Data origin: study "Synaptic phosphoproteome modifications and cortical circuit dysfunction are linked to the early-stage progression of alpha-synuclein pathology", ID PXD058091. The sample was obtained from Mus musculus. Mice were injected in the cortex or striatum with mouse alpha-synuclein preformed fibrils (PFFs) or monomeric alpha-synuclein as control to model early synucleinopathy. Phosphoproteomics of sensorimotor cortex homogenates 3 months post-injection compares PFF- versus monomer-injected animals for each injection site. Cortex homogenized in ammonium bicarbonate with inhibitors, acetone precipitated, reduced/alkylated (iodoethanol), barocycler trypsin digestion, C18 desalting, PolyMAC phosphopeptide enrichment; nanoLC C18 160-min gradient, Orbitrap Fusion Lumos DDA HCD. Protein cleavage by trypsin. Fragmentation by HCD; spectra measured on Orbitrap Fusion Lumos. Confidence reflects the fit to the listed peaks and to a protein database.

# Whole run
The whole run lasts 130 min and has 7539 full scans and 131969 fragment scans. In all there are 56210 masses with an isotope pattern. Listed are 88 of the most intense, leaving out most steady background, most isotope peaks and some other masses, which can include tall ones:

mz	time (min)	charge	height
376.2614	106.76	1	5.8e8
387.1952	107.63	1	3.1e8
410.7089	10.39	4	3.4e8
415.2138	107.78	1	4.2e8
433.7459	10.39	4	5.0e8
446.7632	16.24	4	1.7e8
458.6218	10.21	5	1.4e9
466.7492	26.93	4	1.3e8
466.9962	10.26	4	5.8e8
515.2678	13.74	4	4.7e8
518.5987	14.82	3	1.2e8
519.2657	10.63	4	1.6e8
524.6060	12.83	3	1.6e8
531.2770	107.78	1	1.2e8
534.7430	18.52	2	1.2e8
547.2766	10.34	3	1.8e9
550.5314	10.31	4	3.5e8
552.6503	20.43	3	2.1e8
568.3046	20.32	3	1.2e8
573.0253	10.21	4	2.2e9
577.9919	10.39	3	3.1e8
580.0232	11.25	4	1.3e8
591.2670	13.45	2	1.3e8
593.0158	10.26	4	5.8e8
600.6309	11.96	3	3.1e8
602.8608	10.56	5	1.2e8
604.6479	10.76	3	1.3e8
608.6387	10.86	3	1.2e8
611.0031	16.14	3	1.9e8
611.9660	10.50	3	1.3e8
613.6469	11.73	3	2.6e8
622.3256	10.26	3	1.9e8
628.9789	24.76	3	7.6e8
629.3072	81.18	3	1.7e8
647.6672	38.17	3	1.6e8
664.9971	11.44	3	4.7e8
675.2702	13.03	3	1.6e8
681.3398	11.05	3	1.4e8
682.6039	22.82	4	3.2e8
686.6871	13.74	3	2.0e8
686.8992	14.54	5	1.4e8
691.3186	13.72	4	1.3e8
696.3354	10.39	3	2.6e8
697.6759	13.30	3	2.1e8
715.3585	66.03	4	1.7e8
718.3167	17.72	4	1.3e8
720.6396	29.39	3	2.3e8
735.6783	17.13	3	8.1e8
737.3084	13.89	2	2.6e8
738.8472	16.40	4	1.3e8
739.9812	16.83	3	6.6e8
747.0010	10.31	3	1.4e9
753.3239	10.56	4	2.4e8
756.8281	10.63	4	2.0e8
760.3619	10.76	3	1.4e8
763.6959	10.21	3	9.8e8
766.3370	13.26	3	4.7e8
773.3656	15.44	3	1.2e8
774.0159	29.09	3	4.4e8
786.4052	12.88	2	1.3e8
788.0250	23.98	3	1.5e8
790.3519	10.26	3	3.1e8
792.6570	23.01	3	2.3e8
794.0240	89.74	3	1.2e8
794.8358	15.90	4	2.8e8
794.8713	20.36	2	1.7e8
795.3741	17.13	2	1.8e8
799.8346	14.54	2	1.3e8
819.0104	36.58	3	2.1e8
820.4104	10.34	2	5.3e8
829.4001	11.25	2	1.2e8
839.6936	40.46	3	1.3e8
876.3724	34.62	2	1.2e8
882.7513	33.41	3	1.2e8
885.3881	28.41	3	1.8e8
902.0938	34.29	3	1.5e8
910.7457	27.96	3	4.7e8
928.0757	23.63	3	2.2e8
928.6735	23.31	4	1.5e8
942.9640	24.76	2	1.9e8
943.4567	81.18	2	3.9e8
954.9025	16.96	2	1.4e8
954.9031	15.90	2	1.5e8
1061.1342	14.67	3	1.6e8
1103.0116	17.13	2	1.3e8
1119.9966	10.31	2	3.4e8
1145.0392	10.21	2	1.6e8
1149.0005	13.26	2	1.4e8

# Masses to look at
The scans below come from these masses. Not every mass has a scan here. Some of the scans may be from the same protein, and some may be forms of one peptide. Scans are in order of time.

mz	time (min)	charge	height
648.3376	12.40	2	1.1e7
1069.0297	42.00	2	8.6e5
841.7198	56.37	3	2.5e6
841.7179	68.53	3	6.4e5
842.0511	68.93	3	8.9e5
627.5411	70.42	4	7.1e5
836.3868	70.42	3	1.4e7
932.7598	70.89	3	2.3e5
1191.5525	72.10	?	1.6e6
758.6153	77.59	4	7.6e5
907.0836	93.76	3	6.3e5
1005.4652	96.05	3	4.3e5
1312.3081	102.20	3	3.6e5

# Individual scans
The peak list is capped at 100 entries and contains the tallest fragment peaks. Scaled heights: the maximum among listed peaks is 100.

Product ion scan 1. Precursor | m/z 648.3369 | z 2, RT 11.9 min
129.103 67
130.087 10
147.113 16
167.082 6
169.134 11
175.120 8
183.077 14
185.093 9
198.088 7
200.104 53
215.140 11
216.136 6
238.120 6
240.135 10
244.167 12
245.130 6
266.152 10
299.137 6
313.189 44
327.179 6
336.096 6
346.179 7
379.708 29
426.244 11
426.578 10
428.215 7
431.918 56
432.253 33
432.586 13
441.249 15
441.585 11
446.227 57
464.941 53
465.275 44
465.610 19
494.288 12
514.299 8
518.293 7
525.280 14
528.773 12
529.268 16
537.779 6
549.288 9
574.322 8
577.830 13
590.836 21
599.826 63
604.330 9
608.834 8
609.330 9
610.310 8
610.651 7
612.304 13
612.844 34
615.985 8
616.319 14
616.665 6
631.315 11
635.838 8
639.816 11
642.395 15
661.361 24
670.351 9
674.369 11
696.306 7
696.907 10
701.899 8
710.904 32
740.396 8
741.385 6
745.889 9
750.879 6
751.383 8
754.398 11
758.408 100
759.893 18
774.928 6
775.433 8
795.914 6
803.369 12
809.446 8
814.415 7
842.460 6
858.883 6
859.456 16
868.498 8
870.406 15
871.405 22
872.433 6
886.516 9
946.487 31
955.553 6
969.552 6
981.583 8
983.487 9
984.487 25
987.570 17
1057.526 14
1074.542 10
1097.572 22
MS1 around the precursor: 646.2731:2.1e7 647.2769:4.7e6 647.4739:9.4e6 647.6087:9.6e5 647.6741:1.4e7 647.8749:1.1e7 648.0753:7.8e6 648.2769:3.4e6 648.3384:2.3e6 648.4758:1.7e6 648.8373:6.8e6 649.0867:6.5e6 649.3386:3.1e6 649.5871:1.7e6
Interpretation: AQIIT(ph)EKTSPK (0.75) / AQIITEKTS(ph)PK (0.10)
The peaks do not settle the modification site.
Peaks accounted for (first sequence): y_1-H2O+ = 129.103; y_1-NH3+ = 130.087; y_1+ = 147.113; b_2-NH3+ = 183.077; b_2+ = 200.104; y_2+ = 244.167; b_3+ = 313.189; y_4+ = 432.253; y_7+ = 870.406; y_8+ = 983.487

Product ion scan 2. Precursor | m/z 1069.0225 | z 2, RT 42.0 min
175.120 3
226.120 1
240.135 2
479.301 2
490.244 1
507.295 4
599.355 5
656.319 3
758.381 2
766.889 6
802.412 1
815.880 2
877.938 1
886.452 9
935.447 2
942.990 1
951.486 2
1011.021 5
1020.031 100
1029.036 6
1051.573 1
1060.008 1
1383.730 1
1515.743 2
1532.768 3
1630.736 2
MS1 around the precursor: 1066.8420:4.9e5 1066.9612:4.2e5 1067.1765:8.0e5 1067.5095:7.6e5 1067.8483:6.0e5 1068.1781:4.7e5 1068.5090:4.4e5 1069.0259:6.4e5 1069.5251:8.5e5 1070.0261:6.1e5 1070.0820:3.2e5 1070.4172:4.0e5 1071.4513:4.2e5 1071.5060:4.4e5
Interpretation: GPLPAAPPTAPERQPS(ph)WER (0.90)
Peaks accounted for: y_1+ = 175.120; int. QP = 226.120; int. PAA = 240.135; a_6+ = 479.301; y_3+ = 490.244; b_6+ = 507.295; y_5-H3PO4+ = 656.319; y_13-H3PO4++ = 766.889; y_14-H3PO4++ = 802.412; y_13++ = 815.880; y_16-H3PO4++ = 886.452; y_16++ = 935.447; y_17-H3PO4++ = 942.990; parent-H3PO4++ = 1020.031; parent-H2O++ = 1060.008; b_14+ = 1383.730; y_13-H3PO4+ = 1532.768; y_13+ = 1630.736

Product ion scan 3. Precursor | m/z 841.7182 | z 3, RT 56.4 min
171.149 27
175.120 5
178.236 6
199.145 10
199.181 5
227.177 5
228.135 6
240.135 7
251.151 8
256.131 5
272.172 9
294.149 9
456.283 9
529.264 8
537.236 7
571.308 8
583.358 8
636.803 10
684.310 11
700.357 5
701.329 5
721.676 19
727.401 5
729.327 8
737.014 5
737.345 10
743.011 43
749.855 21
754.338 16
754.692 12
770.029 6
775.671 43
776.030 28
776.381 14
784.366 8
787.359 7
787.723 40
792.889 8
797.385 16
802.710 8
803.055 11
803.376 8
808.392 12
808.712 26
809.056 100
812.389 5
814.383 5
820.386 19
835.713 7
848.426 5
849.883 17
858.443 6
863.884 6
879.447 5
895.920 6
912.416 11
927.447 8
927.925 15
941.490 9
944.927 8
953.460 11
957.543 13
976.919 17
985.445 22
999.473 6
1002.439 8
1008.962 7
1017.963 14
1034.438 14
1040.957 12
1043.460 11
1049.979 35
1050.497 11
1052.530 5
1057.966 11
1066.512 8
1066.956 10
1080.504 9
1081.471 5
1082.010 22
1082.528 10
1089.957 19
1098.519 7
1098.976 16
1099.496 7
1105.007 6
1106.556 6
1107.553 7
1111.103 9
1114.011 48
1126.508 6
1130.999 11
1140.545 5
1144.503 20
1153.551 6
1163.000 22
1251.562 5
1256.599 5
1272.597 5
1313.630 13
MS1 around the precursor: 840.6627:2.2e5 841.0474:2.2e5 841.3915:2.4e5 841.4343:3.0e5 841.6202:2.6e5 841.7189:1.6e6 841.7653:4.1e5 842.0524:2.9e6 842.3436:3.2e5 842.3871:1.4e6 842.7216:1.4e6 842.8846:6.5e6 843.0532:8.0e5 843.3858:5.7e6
Interpretation: VVKEDGVMS(ph)PEKTMDIFNEM(ox)K (0.99)
Peaks accounted for: a_2+ = 171.149; b_2+ = 199.145; y_2+ = 294.149; b_4+ = 456.283; y_4+ = 537.236; b_5+ = 571.308; y_10++ = 636.803; y_5+ = 684.310; y_11++ = 701.329; b_7+ = 727.401; y_12++ = 749.855; y_19+++ = 775.671; y_13-H3PO4++ = 784.366; y_6+ = 797.385; parent-H3PO4+++ = 809.056; parent-CH4SO+++ = 820.386; parent-H2O+++ = 835.713; y_14-H3PO4++ = 849.883; b_8+ = 858.443; b_15++ = 863.884; y_7+ = 912.416; y_16-H3PO4++ = 927.925; y_16++ = 976.919; b_17-NH3++ = 985.445; y_17++ = 1034.438; y_8+ = 1043.460; b_19-H3PO4++ = 1066.512; y_9-CH4SO+ = 1080.504; y_18-H2O++ = 1089.957; y_19-H3PO4++ = 1114.011; y_9-H2O+ = 1126.508; y_19-CH4SO++ = 1130.999; y_9+ = 1144.503; b_11-H3PO4+ = 1153.551; y_19++ = 1163.000; y_10+ = 1272.597

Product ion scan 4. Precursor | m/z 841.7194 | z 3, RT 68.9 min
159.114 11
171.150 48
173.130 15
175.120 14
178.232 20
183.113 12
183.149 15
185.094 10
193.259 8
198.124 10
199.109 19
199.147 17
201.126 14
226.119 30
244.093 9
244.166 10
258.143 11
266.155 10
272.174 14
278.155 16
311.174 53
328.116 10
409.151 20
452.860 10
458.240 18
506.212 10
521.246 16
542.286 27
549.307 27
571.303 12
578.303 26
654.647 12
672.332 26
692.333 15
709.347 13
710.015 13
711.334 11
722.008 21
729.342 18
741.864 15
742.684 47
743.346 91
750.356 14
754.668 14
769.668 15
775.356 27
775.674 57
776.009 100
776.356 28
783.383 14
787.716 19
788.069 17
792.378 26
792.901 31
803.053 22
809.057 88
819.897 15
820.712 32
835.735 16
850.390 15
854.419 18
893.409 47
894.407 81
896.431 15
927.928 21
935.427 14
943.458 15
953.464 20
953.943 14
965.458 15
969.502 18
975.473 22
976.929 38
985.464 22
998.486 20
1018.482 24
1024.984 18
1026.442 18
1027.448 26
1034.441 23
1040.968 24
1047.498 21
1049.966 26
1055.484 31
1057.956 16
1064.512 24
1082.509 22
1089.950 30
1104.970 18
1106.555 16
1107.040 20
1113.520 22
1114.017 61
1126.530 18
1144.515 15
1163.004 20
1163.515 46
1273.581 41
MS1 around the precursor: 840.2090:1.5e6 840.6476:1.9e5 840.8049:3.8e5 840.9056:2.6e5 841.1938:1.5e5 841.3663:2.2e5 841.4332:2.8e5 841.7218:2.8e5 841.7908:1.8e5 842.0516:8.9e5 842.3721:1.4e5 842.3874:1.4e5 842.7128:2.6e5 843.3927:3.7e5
The same precursor as scan 3, but 13 min later. A modification may sit on another residue here, which would move the fragments between the two sites. Recurring here: that scan's b_2+, b_5+, y_16++, y_17++, y_19++ and y_19+++.
Interpretation: VVKEDGVM(ox)S(ph)PEKTMDIFNEMK (0.55) / VVKEDGVMS(ph)PEKTM(ox)DIFNEMK (0.35)
The peaks do not settle the modification site.
Peaks accounted for (first sequence): a_2+ = 171.150; b_2+ = 199.147; y_2+ = 278.155; y_4+ = 521.246; b_5+ = 571.303; y_12++ = 741.864; y_19+++ = 775.674; y_19+++ M+1 = 776.009; y_13-H3PO4++ = 776.356; parent-H3PO4+++ = 809.057; parent-H2O+++ = 835.735; y_7+ = 896.431; y_16-H3PO4++ = 927.928; b_9-H3PO4+ = 943.458; y_16++ = 976.929; y_17-H3PO4++ = 985.464; y_8+ = 1027.448; y_17++ = 1034.441; b_18-H2O++ = 1049.966; y_18-H2O++ = 1089.950; y_19-H3PO4++ = 1114.017; y_19++ = 1163.004; y_19++ M+1 = 1163.515

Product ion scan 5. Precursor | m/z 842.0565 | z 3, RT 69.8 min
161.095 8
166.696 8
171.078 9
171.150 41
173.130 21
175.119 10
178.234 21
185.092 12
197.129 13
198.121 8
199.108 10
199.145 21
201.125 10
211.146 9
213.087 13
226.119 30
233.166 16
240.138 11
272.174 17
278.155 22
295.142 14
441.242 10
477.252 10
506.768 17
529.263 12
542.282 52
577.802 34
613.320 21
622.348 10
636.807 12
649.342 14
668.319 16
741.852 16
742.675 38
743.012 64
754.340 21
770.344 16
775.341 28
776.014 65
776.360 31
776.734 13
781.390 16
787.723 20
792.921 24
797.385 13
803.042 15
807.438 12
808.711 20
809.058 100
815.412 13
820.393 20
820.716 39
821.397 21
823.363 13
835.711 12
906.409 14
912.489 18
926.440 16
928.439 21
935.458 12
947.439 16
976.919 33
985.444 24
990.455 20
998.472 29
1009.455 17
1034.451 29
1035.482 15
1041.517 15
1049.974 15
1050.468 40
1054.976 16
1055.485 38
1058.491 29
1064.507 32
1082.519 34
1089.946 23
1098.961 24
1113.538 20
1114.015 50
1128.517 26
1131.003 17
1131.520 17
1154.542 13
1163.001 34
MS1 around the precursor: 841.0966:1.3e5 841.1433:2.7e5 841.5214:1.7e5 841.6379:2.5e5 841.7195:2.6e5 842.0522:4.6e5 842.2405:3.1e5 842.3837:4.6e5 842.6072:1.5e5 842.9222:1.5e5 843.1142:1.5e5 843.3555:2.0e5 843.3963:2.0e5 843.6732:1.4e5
Interpretation: VVKEDGVM(ox)S(ph)PEKTMDIFNEMK with an M+1 precursor (0.80)
Peaks accounted for: a_2+ = 171.150; b_2+ = 199.145; y_2+ = 278.155; b_12-H3PO4++ = 649.342; y_5+ = 668.319; y_12++ = 741.852; y_13-H3PO4++ = 776.360; y_6+ = 781.390; parent-H3PO4+++ = 809.058; parent-H2O+++ = 835.711; y_16++ = 976.919; y_17-H3PO4++ = 985.444; y_8-H2O+ = 1009.455; y_17++ = 1034.451; b_18-H2O++ = 1049.974; b_18-NH3++ = 1050.468; y_18-H2O++ = 1089.946; y_18++ = 1098.961; y_19-H3PO4++ = 1114.015; y_9+ = 1128.517; y_19-CH4SO++ = 1131.003; y_19++ = 1163.001

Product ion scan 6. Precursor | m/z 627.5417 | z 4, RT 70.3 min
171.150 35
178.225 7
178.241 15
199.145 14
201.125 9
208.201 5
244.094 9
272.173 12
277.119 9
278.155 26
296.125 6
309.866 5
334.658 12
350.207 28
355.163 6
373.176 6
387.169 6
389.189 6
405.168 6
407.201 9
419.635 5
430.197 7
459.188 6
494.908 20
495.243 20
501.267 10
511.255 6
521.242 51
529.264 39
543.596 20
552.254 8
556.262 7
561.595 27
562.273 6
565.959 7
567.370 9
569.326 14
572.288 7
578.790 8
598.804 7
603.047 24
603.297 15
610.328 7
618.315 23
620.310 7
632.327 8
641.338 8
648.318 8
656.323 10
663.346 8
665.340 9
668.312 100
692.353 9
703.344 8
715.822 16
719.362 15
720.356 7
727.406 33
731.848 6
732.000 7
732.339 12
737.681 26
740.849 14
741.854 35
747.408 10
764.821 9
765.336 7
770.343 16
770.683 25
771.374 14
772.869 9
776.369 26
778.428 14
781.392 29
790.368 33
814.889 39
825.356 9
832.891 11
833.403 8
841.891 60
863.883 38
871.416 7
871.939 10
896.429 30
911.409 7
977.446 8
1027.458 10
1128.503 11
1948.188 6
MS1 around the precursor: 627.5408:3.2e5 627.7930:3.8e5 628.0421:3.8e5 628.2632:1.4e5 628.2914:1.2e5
Against scan 3, the neutral mass is about 16.00 Da lighter. Recurring here: that scan's b_2+, b_7+ and b_15++. Moved by the same mass: scan 3's y_2+ to 278.155, y_4+ to 521.242, y_5+ to 668.312, y_6+ to 781.392, y_7+ to 896.429.
Interpretation: VVKEDGVMS(ph)PEKTMDIFNEMK (0.99)
Peaks accounted for: a_2+ = 171.150; b_2+ = 199.145; int. NE = 244.094; y_2+ = 278.155; y_5++ = 334.658; int. KED-H2O = 355.163; int. KED = 373.176; y_3-H2O+ = 389.189; y_3+ = 407.201; int. KEDG = 430.197; y_12+++ = 494.908; y_12+++ M+1 = 495.243; y_4+ = 521.242; parent-H3PO4++++ = 603.047; parent-H3PO4++++ M+1 = 603.297; b_6-H2O+ = 610.328; b_12-H3PO4++ = 641.338; y_5+ = 668.312; b_7+ = 727.406; b_13-H2O++ = 731.848; b_13-NH3++ = 732.339; b_13++ = 740.849; y_12++ = 741.854; y_19+++ = 770.343; y_19+++ M+1 = 770.683; y_13-H3PO4++ = 776.369; y_6+ = 781.392; b_15-H3PO4++ = 814.889; y_13++ = 825.356; y_14-H3PO4++ = 841.891; b_15++ = 863.883; b_16-H3PO4++ = 871.416; y_7+ = 896.429; b_16-H2O++ = 911.409; y_17-H3PO4++ = 977.446; y_8+ = 1027.458; y_9+ = 1128.503

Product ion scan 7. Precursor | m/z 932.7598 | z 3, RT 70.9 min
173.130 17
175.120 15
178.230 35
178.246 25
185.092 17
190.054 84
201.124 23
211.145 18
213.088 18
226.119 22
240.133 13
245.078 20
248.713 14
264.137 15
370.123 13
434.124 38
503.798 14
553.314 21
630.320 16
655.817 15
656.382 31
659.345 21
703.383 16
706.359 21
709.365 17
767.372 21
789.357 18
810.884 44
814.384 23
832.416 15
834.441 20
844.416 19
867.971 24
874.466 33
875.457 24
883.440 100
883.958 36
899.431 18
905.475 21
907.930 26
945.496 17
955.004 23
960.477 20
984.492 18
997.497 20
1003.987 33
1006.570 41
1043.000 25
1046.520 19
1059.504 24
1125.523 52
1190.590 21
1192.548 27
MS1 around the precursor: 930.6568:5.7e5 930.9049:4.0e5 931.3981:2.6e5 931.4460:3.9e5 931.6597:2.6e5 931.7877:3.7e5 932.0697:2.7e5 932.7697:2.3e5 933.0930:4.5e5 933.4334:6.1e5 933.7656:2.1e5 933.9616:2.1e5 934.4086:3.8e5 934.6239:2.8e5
Interpretation: (ac)-M(ox)EDIDQSSLVSSSADS(ph)PPRPPPAFK (0.75) / (ac)-M(ox)EDIDQSSLVSSS(ph)ADSPPRPPPAFK (0.05) / (ac)-M(ox)EDIDQSSLVSS(ph)SADSPPRPPPAFK (0.05)
The peaks do not settle the modification site.
Peaks accounted for (first sequence): b_1+ = 190.054; b_3-CH4SO+ = 370.123; b_3+ = 434.124; y_9++ = 503.798; y_6+ = 656.382; y_14++ = 767.372; y_15++ = 810.884; y_17-H3PO4++ = 867.971; y_17-H2O++ = 907.930; y_19-H3PO4++ = 955.004; y_18++ = 960.477; y_19++ = 1003.987; y_9+ = 1006.570; y_20-NH3++ = 1059.504; y_21++ = 1125.523; y_23-H3PO4++ = 1190.590

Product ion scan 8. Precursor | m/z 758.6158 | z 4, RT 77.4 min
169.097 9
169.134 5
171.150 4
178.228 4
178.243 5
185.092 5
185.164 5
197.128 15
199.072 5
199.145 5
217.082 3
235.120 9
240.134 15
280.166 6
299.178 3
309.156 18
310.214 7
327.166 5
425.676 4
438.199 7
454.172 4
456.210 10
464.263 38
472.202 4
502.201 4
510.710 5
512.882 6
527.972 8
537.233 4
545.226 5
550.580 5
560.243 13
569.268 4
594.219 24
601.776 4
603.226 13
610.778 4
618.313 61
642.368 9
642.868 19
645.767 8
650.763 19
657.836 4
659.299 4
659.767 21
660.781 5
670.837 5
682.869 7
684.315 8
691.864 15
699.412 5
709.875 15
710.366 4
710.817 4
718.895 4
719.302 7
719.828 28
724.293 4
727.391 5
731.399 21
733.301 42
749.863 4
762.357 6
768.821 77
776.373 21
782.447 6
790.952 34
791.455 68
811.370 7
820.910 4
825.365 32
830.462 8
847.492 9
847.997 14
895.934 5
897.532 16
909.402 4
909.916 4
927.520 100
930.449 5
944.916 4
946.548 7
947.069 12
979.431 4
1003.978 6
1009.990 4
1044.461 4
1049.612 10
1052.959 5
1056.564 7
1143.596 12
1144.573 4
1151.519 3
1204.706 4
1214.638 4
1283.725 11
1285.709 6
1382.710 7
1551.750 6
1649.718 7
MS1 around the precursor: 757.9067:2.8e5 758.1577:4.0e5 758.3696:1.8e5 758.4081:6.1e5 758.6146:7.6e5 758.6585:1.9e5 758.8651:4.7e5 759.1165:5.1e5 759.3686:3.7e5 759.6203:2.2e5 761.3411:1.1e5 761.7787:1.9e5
Interpretation: RRGS(ph)GS(ph)VDETLFALPAASEPVIPSSAEK (0.75) / RRGS(ph)GSVDET(ph)LFALPAASEPVIPSSAEK (0.10)
The peaks do not settle the modification site.
Peaks accounted for (first sequence): int. PA = 169.097; int. PV-CO = 169.134; int. PS = 185.092; int. PV = 197.128; int. SE-H2O = 199.072; int. SE = 217.082; int. PAA = 240.134; int. PVI = 310.214; int. PAAS = 327.166; int. PAASE = 456.210; y_9++ = 464.263; b_13+++ = 512.882; b_4+ = 537.233; b_14+++ = 550.580; b_10-H2O++ = 594.219; b_10++ = 603.226; b_11-H3PO4++ = 610.778; y_6+ = 618.313; b_11-H2O++ = 650.763; b_18+++ = 659.299; b_11++ = 659.767; y_14-H2O++ = 682.869; b_12-H3PO4++ = 684.315; y_14++ = 691.864; b_13-H3PO4++ = 719.828; b_12-H2O++ = 724.293; y_7+ = 731.399; b_12++ = 733.301; b_13++ = 768.821; b_14-H3PO4++ = 776.373; b_14++ = 825.365; y_8+ = 830.462; b_17-H3PO4++ = 895.934; b_16++ = 909.402; y_9+ = 927.520; b_17++ = 944.916; b_18-H2O++ = 979.431; b_19-H3PO4++ = 1003.978; b_19-NH3++ = 1044.461; b_19++ = 1052.959; y_10+ = 1056.564; y_11+ = 1143.596; y_12+ = 1214.638; y_14+ = 1382.710; b_14-H3PO4+ = 1551.750; b_14+ = 1649.718

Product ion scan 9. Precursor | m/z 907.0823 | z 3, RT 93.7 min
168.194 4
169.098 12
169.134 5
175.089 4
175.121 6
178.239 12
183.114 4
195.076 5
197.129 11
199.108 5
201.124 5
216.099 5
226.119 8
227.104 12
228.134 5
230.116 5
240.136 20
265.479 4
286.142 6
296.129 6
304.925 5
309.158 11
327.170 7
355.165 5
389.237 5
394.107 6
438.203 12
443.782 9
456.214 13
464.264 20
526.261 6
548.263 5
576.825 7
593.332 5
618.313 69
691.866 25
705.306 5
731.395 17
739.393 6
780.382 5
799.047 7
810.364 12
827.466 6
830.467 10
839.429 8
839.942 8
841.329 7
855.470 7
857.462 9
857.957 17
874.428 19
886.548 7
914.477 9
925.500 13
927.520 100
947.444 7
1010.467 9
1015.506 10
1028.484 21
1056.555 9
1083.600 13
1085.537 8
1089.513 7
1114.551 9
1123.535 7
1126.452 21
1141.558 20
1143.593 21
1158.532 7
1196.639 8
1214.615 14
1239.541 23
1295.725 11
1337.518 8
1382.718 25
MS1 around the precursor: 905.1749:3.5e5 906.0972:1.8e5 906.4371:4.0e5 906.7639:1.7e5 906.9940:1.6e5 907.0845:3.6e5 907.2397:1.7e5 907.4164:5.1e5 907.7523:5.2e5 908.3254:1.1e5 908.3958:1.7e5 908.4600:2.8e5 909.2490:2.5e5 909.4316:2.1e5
Interpretation: GS(ph)GS(ph)VDETLFALPAASEPVIPSSAEK (0.40) / GSGS(ph)VDET(ph)LFALPAASEPVIPSSAEK (0.30) / GS(ph)GSVDET(ph)LFALPAASEPVIPSSAEK (0.20)
The peaks do not settle the modification site.
Peaks accounted for (first sequence): int. PA = 169.098; int. PV-CO = 169.134; int. PV = 197.129; int. EP-CO = 199.108; int. EP = 227.104; int. AAS = 230.116; int. PAA = 240.136; int. PAAS = 327.170; int. PAASE = 456.214; y_9++ = 464.264; y_6+ = 618.313; y_14++ = 691.866; y_7+ = 731.395; y_8+ = 830.467; y_17++ = 857.462; y_17++ M+1 = 857.957; parent-H3PO4+++ = 874.428; y_9+ = 927.520; y_10+ = 1056.555; b_11-H3PO4+ = 1126.452; y_11+ = 1143.593; b_12-H3PO4+ = 1239.541; b_12+ = 1337.518; y_14+ = 1382.718

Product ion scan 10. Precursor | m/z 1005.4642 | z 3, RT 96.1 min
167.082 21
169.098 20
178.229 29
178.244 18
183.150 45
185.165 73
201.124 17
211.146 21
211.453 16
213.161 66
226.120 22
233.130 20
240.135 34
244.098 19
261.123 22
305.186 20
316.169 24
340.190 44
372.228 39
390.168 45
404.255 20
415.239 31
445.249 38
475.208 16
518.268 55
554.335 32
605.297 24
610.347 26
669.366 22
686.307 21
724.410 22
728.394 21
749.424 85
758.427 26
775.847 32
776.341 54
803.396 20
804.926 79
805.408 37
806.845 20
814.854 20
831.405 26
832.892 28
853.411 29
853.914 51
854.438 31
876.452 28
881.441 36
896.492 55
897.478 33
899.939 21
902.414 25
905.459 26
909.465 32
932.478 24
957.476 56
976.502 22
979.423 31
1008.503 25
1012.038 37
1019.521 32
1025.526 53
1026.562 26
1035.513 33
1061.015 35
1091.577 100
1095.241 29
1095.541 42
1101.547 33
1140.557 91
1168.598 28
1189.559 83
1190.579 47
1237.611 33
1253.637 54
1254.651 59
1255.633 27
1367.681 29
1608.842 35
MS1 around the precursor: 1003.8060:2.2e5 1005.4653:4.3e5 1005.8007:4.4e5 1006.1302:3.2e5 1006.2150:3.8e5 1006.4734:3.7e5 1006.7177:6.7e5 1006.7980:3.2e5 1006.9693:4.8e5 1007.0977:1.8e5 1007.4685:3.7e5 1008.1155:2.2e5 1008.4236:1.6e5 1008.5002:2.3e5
Interpretation: MKES(ph)ETFSDSSPIEIIDEFPTFVSAK (0.30) / MKESETFSDSS(ph)PIEIIDEFPTFVSAK (0.20) / MKESETFS(ph)DSSPIEIIDEFPTFVSAK (0.15) / MKESET(ph)FSDSSPIEIIDEFPTFVSAK (0.10)
The peaks do not settle the modification site.
Peaks accounted for (first sequence): y_2-NH3+ = 201.124; y_3+ = 305.186; y_4+ = 404.255; y_7+ = 749.424; b_14-H3PO4++ = 775.847; y_14++ = 804.926; y_8+ = 896.492; y_9-NH3+ = 1008.503; y_9+ = 1025.526; y_10+ = 1140.557; y_11+ = 1253.637; y_11+ M+1 = 1254.651; y_14+ = 1608.842

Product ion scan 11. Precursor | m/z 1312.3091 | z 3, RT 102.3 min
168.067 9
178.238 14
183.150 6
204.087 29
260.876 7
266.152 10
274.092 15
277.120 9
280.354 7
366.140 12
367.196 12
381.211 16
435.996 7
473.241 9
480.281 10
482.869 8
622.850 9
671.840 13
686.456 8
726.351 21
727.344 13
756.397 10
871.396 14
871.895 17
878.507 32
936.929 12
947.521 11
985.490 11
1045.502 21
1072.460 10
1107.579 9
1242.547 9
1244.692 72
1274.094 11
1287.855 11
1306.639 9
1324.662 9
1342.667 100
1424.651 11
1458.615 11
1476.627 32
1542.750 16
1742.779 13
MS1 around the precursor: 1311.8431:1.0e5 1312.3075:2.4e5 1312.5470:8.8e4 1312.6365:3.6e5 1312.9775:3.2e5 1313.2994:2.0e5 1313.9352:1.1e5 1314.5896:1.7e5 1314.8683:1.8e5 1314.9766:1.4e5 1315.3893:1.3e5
Interpretation: EQPGNTVSSGQEDFPSVLFETAASLPSLS(ph)PLSTVSFK with an M+1 precursor (0.60)
Peaks accounted for: int. FE = 277.120; y_3+ = 381.211; y_4+ = 480.281; y_12-H3PO4++ = 622.850; y_12++ = 671.840; b_7+ = 726.351; y_8+ = 878.507; y_9-H3PO4+ = 947.521; y_9+ = 1045.502; y_12-H3PO4+ = 1244.692; y_12-H2O+ = 1324.662; y_12+ = 1342.667; b_14-H2O+ = 1458.615; b_14+ = 1476.627; b_17-NH3+ = 1742.779

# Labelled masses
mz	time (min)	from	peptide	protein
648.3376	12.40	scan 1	AQIIT(ph)EKTSPK (site uncertain)	Rtn4
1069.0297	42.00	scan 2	GPLPAAPPTAPERQPS(ph)WER	Rtn4
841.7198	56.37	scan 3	VVKEDGVMS(ph)PEKTMDIFNEM(ox)K	Rtn4
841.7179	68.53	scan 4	VVKEDGVM(ox)S(ph)PEKTMDIFNEMK (site uncertain)	Rtn4
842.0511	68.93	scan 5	VVKEDGVM(ox)S(ph)PEKTMDIFNEMK with an M+1 precursor (uncertain)	Rtn4, if the peptide is right
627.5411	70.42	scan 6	VVKEDGVMS(ph)PEKTMDIFNEMK	Rtn4
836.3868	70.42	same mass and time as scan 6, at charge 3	VVKEDGVMS(ph)PEKTMDIFNEMK	Rtn4
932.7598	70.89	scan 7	(ac)-M(ox)EDIDQSSLVSSSADS(ph)PPRPPPAFK (site uncertain)	Rtn4
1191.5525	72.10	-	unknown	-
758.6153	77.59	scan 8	RRGS(ph)GS(ph)VDETLFALPAASEPVIPSSAEK (site uncertain)	Rtn4
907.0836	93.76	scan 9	GS(ph)GS(ph)VDETLFALPAASEPVIPSSAEK (site uncertain)	Rtn4
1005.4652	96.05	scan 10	MKES(ph)ETFSDSSPIEIIDEFPTFVSAK (only a guess)	Rtn4, if the peptide is right
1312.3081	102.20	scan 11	EQPGNTVSSGQEDFPSVLFETAASLPSLS(ph)PLSTVSFK with an M+1 precursor (uncertain)	Rtn4, if the peptide is right

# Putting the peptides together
- Scans 1, 2, 3, 4, 6, 7, 8 and 9: 6 peptides of Reticulon-4 (Rtn4, Q99P72). These scans cover residues 1-25, 90-108, 162-189, 336-356 and 481-491 of its 1162 residues. Scans 5, 10 and 11 may belong here too.